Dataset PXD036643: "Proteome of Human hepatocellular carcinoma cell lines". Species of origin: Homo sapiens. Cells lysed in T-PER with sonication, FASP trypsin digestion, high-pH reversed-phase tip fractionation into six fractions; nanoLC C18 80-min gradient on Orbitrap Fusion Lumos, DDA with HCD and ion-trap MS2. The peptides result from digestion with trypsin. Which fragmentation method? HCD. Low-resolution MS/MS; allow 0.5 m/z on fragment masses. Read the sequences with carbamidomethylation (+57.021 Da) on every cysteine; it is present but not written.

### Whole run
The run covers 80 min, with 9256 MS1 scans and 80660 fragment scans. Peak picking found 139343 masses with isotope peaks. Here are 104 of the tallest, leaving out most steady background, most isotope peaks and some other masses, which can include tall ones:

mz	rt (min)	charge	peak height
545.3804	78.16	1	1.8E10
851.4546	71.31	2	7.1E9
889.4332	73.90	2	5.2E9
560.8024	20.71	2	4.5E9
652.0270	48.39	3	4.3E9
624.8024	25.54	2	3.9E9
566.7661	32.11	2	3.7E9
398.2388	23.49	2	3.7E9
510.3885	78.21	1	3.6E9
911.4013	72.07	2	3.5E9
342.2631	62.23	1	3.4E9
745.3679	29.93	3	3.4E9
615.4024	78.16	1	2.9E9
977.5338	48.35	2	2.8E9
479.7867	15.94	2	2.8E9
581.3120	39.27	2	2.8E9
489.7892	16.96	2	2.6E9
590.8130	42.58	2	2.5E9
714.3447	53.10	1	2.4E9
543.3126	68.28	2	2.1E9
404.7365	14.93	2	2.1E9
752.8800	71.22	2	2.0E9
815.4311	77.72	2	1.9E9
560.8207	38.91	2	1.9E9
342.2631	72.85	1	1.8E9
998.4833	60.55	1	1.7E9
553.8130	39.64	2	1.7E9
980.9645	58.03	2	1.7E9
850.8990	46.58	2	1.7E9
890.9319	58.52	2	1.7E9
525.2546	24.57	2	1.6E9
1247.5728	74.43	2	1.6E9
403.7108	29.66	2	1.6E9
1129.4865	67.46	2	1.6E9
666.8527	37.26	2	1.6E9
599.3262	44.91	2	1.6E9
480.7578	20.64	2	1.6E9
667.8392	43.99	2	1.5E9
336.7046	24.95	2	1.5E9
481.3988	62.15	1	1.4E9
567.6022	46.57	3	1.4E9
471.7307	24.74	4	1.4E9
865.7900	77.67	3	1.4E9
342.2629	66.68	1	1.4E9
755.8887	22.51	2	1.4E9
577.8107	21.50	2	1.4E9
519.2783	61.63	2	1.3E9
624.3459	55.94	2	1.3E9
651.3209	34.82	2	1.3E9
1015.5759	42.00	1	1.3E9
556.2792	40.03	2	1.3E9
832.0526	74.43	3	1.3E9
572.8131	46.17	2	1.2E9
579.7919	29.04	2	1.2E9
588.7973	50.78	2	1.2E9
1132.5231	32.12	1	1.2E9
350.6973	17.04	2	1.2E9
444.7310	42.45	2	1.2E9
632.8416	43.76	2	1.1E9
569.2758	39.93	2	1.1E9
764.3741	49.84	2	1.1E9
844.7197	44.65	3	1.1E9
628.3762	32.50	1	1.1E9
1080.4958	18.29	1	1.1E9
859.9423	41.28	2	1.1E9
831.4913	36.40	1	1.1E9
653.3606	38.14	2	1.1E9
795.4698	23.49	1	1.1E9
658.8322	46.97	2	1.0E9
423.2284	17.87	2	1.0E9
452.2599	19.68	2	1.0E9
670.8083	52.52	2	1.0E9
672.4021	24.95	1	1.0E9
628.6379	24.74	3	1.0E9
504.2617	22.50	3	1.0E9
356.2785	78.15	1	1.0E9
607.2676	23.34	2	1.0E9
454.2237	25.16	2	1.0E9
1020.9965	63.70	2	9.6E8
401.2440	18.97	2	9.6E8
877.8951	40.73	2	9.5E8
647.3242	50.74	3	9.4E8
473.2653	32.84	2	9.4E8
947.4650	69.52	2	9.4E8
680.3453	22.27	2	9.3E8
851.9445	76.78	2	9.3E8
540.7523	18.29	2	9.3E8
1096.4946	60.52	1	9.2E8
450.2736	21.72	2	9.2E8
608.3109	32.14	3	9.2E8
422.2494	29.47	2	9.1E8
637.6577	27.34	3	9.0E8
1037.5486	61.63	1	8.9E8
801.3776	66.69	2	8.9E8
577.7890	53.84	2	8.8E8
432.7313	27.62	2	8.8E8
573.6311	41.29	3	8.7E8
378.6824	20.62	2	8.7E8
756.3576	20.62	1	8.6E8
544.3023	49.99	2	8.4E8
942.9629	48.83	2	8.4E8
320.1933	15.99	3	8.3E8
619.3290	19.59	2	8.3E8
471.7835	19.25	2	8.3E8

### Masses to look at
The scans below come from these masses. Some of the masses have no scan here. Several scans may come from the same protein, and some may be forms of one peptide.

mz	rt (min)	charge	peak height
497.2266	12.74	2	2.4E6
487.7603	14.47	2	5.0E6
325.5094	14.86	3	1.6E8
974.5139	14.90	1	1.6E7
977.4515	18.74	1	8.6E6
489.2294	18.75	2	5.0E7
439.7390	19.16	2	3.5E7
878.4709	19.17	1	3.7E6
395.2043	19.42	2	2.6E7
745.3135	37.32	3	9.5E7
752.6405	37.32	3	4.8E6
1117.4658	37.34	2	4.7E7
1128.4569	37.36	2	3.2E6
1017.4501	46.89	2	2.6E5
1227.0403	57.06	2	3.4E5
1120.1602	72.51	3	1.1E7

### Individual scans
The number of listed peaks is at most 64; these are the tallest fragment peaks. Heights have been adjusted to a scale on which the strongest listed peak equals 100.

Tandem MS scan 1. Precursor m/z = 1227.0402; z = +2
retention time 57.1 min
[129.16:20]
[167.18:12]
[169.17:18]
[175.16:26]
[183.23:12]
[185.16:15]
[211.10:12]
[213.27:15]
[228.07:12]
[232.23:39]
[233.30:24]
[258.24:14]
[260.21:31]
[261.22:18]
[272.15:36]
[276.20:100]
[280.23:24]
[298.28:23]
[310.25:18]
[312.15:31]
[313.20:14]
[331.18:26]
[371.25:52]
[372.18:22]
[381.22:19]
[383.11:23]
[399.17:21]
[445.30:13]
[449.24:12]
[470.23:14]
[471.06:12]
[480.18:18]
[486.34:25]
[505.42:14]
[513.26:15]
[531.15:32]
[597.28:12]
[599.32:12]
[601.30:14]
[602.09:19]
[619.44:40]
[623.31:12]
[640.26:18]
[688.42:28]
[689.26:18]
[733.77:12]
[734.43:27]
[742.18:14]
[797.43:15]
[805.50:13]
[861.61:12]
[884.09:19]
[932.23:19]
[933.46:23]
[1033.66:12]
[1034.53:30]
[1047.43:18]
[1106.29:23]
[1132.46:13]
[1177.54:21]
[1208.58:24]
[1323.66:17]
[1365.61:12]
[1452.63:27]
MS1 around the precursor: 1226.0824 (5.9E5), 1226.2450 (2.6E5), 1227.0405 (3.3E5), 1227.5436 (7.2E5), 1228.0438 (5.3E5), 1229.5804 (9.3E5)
Proposed sequence: CVAPYPSLLSSEDNADDEVDTR [0.99]
From: Hepatocyte growth factor receptor (MET, P08581)
Ions assigned: y1 (175.16), a2 (232.23), y2-18 (258.24), b2 (260.21), y2 (276.20), b3 (331.18), y5 (619.44), b6 (688.42), y6 (734.43), y17^2+ (932.23), y9 (1034.53), y12 (1365.61), y13 (1452.63)

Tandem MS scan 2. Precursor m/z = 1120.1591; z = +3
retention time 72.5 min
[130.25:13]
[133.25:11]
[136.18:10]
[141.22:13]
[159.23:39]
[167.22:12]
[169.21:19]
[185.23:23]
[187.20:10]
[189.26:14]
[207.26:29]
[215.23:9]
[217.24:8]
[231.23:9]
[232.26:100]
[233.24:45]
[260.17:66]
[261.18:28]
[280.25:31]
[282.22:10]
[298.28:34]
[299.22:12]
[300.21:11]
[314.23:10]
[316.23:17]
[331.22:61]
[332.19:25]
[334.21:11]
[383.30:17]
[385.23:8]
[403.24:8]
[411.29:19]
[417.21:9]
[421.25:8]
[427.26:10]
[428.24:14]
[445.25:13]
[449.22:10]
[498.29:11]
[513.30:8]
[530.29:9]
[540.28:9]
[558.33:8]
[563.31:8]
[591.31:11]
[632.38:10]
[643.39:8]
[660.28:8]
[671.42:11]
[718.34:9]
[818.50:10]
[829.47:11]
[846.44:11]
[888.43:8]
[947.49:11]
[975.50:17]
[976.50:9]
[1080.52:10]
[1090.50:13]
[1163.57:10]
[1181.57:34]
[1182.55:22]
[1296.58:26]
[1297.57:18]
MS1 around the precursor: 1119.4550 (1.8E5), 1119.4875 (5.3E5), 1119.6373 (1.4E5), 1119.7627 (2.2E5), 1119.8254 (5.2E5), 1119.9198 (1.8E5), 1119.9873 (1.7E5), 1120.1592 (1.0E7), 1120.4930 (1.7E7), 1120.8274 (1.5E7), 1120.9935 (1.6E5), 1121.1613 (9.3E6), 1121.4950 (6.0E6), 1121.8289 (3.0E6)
Compared with scan 1, this peptide measures about 905.39 Da heavier. The peaks in common include scan 1's b2 and b3. Shifted by that mass: scan 1's y1 to 1080.52 (y9 here), y2 to 1181.57 (y10 here).
Proposed sequence: CVAPYPSLLSSEDNADDEVDTRPASFWETS [0.90]
From: Hepatocyte growth factor receptor (MET, P08581)
Ions assigned: Imm-Y (136.18), Imm-W (159.23), y2 (207.26), a2 (232.26), b2 (260.17), b3 (331.22), b4 (428.24), a5 (563.31), b5 (591.31), b8 (888.43), y9 (1080.52), y10-18 (1163.57), y10 (1181.57), y10 isotope (1182.55), y11 (1296.58), y11 isotope (1297.57)

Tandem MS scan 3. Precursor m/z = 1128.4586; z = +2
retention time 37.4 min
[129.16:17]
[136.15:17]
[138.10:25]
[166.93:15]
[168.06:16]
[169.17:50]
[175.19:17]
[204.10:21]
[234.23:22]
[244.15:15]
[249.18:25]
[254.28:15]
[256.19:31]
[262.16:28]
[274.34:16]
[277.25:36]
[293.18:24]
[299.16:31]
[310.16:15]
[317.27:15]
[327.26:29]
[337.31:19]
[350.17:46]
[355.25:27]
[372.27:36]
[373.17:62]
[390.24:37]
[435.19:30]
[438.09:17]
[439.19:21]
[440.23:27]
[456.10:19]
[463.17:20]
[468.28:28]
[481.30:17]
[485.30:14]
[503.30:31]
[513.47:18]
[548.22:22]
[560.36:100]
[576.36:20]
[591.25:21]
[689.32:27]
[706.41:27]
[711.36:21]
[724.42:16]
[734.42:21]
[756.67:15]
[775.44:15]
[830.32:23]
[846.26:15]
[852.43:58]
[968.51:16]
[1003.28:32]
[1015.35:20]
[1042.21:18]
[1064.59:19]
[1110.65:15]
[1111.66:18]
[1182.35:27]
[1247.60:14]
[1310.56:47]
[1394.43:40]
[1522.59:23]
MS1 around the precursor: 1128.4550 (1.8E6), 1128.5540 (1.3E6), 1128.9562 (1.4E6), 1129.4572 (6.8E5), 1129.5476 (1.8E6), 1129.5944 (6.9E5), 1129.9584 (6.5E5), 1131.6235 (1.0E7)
Proposed sequence: TGPVLEHPDCFPCQDCSSK with a sodium ion in place of a proton (+21.982 Da) (unlocalised) [0.90]
From: Hepatocyte growth factor receptor (MET, P08581)
Ions assigned: y1-18 (129.16), y2 (234.23), b3 (256.19), a4 (327.26), b4-18 (337.31), b4 (355.25), a5 (440.23), y4-18 (463.17), b5 (468.28), y4 (481.30), a7 or y6-18 (706.41), y6 (724.42), b7 (734.42), y13^2+ (830.32), b9 (968.51), b10-18 or y9-18 (1110.65), a11 (1247.60), y12 (1522.59)

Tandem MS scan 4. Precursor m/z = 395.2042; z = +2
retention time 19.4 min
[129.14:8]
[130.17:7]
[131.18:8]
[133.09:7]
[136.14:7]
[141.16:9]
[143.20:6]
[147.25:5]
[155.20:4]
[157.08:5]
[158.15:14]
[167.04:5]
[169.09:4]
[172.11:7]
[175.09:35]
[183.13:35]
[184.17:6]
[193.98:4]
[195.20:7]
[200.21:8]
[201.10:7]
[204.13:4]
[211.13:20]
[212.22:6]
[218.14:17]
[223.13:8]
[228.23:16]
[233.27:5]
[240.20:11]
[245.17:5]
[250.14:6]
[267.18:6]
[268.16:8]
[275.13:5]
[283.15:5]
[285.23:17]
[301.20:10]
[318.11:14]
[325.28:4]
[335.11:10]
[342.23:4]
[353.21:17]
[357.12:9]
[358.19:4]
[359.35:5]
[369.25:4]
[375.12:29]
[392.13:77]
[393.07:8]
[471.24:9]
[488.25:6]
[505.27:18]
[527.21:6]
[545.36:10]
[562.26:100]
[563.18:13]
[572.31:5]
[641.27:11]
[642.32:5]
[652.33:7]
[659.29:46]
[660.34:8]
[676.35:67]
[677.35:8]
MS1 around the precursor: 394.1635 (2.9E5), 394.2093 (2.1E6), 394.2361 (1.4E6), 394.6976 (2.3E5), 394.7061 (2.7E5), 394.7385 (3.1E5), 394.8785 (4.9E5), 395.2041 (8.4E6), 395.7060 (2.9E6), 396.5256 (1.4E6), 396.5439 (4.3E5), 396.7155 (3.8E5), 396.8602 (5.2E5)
Proposed sequence: LNGLGCR [0.99]
From: Hepatocyte growth factor receptor (MET, P08581)
Ions assigned: y1-18 (157.08), y1-17 (158.15), y1 (175.09), a2 (200.21), b2-17 (211.13), b2 (228.23), b3-18 (267.18), b3-17 (268.16), b3 (285.23), y2-17 (318.11), y2 (335.11), y3-17 (375.12), y3 (392.13), y3 isotope (393.07), y4-17 (488.25), y4 (505.27), y5 (562.26), y5 isotope (563.18), y6-17 (659.29), y6-17 isotope (660.34), y6 (676.35), y6 isotope (677.35)

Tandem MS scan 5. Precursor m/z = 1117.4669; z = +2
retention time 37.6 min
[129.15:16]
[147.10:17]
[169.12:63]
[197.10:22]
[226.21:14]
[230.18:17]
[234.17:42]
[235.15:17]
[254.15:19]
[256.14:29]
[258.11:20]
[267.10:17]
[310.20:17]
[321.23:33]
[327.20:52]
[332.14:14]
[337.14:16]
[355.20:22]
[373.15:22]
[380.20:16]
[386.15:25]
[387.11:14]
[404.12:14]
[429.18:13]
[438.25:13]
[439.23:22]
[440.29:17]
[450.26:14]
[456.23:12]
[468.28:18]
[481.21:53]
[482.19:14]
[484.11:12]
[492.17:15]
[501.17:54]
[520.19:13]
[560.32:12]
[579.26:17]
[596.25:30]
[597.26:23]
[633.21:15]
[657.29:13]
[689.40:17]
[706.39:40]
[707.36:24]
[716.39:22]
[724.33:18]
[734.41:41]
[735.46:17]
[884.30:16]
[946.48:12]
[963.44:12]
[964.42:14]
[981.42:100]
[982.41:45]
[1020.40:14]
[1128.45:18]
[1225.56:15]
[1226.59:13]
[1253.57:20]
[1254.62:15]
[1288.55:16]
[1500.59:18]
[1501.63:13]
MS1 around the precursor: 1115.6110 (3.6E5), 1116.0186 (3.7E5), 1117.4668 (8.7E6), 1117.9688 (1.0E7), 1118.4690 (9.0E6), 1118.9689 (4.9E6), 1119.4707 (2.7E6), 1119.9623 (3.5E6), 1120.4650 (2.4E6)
Against scan 3, this peptide measures about 21.98 Da lighter. The peaks in common include scan 3's b3, b4, b5, b7, y2, y4 and y6. Shifted by that mass: scan 3's b9 to 946.48, y12 to 1500.59.
Proposed sequence: TGPVLEHPDCFPCQDCSSK [0.99]
From: Hepatocyte growth factor receptor (MET, P08581)
Ions assigned: y1-18 (129.15), y1 (147.10), y2 (234.17), b3 (256.14), y3 (321.23), a4 (327.20), b4-18 (337.14), b4 (355.20), b5-18 (450.26), b5 (468.28), y4 (481.21), y4 isotope (482.19), y5-17 or b6-18 (579.26), y5 (596.25), a7 (706.39), b7-18 (716.39), y6 (724.33), b7 (734.41), b7 isotope (735.46), y7 (884.30), b9 (946.48), y8-18 (963.44), y8-17 (964.42), y8 (981.42), y8 isotope (982.41), y9 (1128.45), a11 (1225.56), b11 (1253.57), b11 isotope (1254.62), y10 (1288.55), y12 (1500.59), y12 isotope (1501.63)

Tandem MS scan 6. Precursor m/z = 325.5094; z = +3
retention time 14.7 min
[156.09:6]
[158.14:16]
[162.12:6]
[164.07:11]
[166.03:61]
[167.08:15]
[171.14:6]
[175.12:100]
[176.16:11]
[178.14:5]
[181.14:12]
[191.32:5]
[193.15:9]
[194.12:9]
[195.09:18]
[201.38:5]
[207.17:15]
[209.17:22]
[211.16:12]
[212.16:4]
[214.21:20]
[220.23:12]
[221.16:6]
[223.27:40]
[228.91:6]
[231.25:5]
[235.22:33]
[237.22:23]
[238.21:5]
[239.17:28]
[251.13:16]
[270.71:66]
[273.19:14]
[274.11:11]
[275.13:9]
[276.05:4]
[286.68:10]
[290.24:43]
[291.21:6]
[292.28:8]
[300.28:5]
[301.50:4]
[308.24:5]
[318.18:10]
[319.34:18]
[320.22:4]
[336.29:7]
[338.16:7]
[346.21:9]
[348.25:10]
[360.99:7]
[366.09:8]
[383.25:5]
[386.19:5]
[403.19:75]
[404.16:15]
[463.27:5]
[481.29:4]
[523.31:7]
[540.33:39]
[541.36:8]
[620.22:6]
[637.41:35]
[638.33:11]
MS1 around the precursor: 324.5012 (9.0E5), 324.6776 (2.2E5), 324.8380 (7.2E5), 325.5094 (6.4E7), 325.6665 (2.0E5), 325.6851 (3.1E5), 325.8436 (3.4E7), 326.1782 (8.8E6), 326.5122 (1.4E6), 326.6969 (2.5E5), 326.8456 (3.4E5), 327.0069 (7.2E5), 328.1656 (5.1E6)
Proposed sequence: VHTPHLDR [0.99]
From: Hepatocyte growth factor receptor (MET, P08581)
Ions assigned: y1-17 (158.14), y1 (175.12), y4^3+ (181.14), a2 or b4-18^2+ (209.17), b2 (237.22), y4^2+ (270.71), y2-17 (273.19), b5^2+ (286.68), y2 (290.24), y5^2+ (319.34), b3 (338.16), y3 (403.19), y3 isotope (404.16), y4 (540.33), y4 isotope (541.36), y5 (637.41), y5 isotope (638.33)

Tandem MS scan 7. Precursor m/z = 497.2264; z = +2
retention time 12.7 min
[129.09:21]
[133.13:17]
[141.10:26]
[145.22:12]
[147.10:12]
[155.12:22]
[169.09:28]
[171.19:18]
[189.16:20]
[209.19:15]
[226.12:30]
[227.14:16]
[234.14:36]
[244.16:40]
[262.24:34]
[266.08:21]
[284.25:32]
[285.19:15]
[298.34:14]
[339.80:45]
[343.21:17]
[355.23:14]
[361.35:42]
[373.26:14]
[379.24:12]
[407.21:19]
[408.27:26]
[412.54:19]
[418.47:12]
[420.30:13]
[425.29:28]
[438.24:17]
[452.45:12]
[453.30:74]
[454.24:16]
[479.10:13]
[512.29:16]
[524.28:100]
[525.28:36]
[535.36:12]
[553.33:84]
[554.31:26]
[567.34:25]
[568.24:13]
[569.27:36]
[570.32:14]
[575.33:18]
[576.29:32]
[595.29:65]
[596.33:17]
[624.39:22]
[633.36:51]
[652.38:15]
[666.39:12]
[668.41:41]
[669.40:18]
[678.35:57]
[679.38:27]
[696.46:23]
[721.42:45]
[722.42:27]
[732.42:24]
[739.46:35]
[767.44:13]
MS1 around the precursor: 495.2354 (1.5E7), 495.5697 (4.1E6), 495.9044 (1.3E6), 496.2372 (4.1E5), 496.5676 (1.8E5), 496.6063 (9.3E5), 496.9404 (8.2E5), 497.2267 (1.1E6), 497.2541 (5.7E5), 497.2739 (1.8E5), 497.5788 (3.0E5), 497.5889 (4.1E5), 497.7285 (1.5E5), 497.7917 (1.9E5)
Proposed sequence: CTVGPAM(ox)NK [0.99]
From: Hepatocyte growth factor receptor (MET, P08581)
Ions assigned: y1-18 (129.09), a1 (133.13), y1 (147.10), a2 (234.14), b2-18 (244.16), b2 (262.24), b3-18 (343.21), b3 (361.35), y3 (408.27), y5 (576.29), y6 (633.36), y7 (732.42)

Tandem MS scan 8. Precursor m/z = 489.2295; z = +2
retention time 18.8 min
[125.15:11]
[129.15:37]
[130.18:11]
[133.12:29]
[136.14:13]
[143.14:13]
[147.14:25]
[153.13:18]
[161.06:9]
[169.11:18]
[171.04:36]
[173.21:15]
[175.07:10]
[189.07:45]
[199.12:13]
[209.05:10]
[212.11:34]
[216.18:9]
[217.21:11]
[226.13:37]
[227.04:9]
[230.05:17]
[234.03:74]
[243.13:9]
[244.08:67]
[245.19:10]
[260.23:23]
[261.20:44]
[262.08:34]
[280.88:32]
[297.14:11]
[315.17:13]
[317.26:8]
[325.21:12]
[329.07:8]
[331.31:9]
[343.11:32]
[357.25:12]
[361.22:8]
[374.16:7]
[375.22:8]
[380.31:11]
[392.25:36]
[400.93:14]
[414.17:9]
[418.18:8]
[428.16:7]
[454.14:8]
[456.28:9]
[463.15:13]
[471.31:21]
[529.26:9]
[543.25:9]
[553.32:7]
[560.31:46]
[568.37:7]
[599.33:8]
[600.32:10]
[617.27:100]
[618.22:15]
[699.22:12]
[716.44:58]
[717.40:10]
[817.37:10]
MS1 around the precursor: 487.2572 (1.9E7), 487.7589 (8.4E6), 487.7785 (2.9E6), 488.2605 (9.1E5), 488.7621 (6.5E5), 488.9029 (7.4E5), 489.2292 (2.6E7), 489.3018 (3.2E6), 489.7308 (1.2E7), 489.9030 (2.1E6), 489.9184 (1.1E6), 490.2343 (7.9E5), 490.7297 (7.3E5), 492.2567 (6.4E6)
Against scan 7, the neutral mass is about 15.99 Da lighter. The peaks in common include that scan's b3 and y1. Shifted by that mass: that scan's y3 to 392.25, y5 to 560.31, y6 to 617.27, y7 to 716.44.
Proposed sequence: CTVGPAMNK [0.99]
From: Hepatocyte growth factor receptor (MET, P08581)
Ions assigned: y1-18 (129.15), a1 (133.12), y1 (147.14), a2 (234.03), y2-18 (243.13), b2-18 (244.08), y2 (261.20), y5^2+ (280.88), b3-18 (343.11), b3 (361.22), y3-18 (374.16), y3-17 (375.22), y3 (392.25), b4 (418.18), y4 (463.15), y5-17 (543.25), y5 (560.31), b6-18 (568.37), y6-18 (599.33), y6-17 (600.32), y6 (617.27), y6 isotope (618.22), y7 (716.44), y8 (817.37)

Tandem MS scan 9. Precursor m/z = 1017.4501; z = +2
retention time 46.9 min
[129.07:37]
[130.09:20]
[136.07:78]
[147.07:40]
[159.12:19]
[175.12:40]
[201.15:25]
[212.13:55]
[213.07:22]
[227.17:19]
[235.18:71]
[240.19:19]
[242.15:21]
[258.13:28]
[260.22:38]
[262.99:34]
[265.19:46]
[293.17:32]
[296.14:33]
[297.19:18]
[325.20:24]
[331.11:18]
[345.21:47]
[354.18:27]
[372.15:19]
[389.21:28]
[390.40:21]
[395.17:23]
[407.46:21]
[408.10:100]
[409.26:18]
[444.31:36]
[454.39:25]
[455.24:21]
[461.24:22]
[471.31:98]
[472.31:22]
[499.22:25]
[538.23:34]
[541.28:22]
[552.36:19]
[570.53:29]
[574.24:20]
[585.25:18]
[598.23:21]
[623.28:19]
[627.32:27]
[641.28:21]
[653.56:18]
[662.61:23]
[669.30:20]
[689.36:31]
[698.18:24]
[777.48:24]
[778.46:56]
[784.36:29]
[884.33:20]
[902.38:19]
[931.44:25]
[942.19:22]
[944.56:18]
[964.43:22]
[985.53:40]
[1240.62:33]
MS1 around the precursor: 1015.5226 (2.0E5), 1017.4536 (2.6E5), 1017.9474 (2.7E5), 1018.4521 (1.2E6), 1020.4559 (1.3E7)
Proposed sequence: YEDICPSTHN(deam)MDVPNIK [0.55]; YEDICPSTHNMDVPN(deam)IK [0.35]
From: Eukaryotic translation initiation factor 5A-1 (EIF5A, P63241) (or a close relative)
Ions assigned (top candidate): y1-18 (129.07), y1 (147.07), y2-18 (242.15), y2 (260.22), a2 (265.19), b2 (293.17), b3 (408.10), b3 isotope (409.26), y4 (471.31), y4 isotope (472.31), y5-18 or b9^2+ (552.36), y5 (570.53), y10^2+ (585.25), b6 (778.46), y8 (931.44), b16^2+ (944.56)

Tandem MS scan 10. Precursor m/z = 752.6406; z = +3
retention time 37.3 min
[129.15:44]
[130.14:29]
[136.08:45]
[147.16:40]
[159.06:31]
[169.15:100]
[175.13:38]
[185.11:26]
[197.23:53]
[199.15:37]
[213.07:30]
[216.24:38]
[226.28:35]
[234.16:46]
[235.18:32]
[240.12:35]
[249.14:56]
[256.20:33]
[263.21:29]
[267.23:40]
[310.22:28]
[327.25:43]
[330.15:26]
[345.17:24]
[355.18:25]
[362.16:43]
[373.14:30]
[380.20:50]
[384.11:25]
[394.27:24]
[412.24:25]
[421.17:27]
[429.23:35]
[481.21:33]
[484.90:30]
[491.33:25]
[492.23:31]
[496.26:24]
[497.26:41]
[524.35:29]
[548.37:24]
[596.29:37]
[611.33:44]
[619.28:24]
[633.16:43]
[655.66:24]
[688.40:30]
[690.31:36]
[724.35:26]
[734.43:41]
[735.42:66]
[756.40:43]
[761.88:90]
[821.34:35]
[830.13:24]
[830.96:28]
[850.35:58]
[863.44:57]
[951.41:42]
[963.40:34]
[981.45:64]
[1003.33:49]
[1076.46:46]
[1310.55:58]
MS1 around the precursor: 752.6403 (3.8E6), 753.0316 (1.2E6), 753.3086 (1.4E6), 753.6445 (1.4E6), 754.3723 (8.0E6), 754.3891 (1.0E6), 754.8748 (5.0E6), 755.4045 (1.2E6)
The same neutral mass as scan 3, at another charge and at about the same time. Shared peaks include that scan's b3, b4, b7, y2, y4 and y6.
Proposed sequence: TGPVLEHPDCFPCQDCSSK and a sodium ion in place of a proton (+21.982 Da), position not fixed by the fragments [0.90]
From: Hepatocyte growth factor receptor (MET, P08581)
Ions assigned: y1-18 (129.15), y1 (147.16), b2 (159.06), y2 (234.16), b3 (256.20), b4 (355.18), y4 (481.21), b9^2+ (484.90), y8^2+ (491.33), y5 (596.29), y6 (724.35), b7 (734.43), y12^2+ (761.88), y15^2+ (951.41), y8 (981.45)

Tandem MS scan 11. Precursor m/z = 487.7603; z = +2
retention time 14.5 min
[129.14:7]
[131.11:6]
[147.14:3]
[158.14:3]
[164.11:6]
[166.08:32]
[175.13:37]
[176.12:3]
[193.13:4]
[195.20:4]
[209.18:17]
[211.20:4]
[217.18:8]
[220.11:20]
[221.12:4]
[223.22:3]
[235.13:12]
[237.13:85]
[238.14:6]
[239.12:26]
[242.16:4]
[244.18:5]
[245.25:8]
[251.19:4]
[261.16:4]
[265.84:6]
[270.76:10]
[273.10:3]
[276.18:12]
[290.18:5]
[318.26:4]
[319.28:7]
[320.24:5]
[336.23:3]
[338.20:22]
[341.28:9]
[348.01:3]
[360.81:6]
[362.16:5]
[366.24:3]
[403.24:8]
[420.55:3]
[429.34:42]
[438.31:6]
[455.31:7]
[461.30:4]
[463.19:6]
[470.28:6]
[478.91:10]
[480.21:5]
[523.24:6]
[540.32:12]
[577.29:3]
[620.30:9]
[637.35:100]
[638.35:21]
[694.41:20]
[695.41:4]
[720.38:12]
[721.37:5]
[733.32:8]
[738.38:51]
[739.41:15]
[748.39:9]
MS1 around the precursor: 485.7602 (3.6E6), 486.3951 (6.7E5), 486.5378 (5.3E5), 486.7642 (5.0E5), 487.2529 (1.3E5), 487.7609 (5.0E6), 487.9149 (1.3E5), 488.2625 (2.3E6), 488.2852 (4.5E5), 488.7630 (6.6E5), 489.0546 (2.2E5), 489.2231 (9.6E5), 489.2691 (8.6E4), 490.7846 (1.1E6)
Same neutral mass as scan 6, in a different charge state and at about the same time. The peaks in common include scan 6's b2, b3, y1, y2, y3, y4, y4^2+ and y5.
Proposed sequence: VHTPHLDR [0.99]
From: Hepatocyte growth factor receptor (MET, P08581)
Ions assigned: y1-17 (158.14), y1 (175.13), a2 (209.18), b2-17 (220.11), b2 (237.13), y4^2+ (270.76), y2-17 (273.10), y2 (290.18), b3 (338.20), y3 (403.24), y7-18^2+ (429.34), p-18^2+ (478.91), y4-17 (523.24), y4 (540.32), y5-17 (620.30), y5 (637.35), y5 isotope (638.35), y6-18 (720.38), y6 (738.38), y6 isotope (739.41)

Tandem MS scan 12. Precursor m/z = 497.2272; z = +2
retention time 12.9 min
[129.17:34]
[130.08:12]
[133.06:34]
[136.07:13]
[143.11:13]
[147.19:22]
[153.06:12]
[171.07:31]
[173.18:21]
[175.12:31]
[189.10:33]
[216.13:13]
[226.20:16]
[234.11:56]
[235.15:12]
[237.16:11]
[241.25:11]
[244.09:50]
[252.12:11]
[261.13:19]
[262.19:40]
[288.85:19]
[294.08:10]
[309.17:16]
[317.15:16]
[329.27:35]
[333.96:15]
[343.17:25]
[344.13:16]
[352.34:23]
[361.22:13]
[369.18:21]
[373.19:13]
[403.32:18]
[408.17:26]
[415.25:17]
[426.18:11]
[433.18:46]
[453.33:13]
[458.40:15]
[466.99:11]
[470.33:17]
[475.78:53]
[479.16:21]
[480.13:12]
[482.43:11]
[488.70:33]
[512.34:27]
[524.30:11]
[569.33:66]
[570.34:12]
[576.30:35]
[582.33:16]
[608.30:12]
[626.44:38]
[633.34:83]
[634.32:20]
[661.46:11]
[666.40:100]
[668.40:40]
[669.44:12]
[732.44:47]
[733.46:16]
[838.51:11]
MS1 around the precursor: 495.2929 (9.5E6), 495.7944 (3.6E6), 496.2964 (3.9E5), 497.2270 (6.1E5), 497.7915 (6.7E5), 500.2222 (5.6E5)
Same precursor as scan 7 and at about the same time. Recurring here: scan 7's b2, b3, y1, y3, y5, y6 and y7.
Proposed sequence: CTVGPAM(ox)NK [0.99]
From: Hepatocyte growth factor receptor (MET, P08581)
Ions assigned: y1-18 (129.17), a1 (133.06), y1 (147.19), a2 (234.11), b2-18 (244.09), y2 (261.13), b2 (262.19), y5^2+ (288.85), y6^2+ (317.15), b3-18 (343.17), b3 (361.22), y3 (408.17), y4 (479.16), y5 (576.30), y6 (633.34), y6 isotope (634.32), y7 (732.44), y7 isotope (733.46)

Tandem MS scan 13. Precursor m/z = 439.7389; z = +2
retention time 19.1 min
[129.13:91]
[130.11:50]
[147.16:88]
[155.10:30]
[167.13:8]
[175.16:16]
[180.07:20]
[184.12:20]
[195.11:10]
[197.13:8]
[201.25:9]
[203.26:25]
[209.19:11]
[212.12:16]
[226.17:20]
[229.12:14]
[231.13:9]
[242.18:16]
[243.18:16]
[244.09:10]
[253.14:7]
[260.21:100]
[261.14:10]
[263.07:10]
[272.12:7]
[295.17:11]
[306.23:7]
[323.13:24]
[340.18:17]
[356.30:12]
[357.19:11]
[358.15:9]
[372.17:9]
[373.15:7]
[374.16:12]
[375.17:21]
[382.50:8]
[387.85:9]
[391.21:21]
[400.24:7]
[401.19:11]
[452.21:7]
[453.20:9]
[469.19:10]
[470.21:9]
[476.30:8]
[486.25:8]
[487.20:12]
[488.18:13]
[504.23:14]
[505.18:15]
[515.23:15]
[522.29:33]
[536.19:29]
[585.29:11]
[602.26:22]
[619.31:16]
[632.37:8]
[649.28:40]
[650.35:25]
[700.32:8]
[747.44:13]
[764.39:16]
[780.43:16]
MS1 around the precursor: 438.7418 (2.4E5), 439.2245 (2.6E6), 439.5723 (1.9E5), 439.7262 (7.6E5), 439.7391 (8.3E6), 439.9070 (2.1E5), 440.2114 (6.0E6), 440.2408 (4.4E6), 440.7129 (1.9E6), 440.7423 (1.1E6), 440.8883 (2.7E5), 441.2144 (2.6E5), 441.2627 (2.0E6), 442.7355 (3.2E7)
Proposed sequence: NNKFDLK [0.99]
From: Hepatocyte growth factor receptor (MET, P08581)
Ions assigned: y1-18 (129.13), y1 (147.16), b2-17 (212.12), b2 (229.12), y2-18 (242.18), y2 (260.21), b3-17 (340.18), y3 (375.17), b4-18 (486.25), b4-17 (487.20), b4 (504.23), y4 (522.29), b5-17 (602.26), b5 (619.31), y5-18 (632.37), y5 (650.35), y6-17 (747.44), y6 (764.39)

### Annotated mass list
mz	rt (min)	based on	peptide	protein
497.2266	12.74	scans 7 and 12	CTVGPAM(ox)NK	MET
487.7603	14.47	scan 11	VHTPHLDR	MET
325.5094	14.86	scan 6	VHTPHLDR	MET
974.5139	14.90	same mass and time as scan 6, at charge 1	VHTPHLDR	MET
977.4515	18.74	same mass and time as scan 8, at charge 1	CTVGPAMNK	MET
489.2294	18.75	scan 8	CTVGPAMNK	MET
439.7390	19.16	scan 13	NNKFDLK	MET
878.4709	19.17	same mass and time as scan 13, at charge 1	NNKFDLK	MET
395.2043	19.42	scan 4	LNGLGCR	MET
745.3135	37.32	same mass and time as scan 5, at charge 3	TGPVLEHPDCFPCQDCSSK	MET
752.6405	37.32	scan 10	TGPVLEHPDCFPCQDCSSK, carrying a sodium ion in place of a proton (+21.982 Da) at an undetermined site	MET
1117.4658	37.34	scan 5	TGPVLEHPDCFPCQDCSSK	MET
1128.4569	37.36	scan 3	TGPVLEHPDCFPCQDCSSK with a sodium ion in place of a proton (+21.982 Da); the site is not settled	MET
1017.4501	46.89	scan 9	YEDICPSTHN(deam)MDVPNIK (site uncertain)	EIF5A (or a close relative)
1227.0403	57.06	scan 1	CVAPYPSLLSSEDNADDEVDTR	MET
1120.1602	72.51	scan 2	CVAPYPSLLSSEDNADDEVDTRPASFWETS	MET

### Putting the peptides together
- Scans 1, 2, 3, 4, 5, 6, 7, 8, 10, 11, 12 and 13: 7 peptides of Hepatocyte growth factor receptor (MET, P08581). These scans cover residues 86-104, 515-521, 593-599, 624-632, 975-982 and 1361-1390 of its 1390 residues.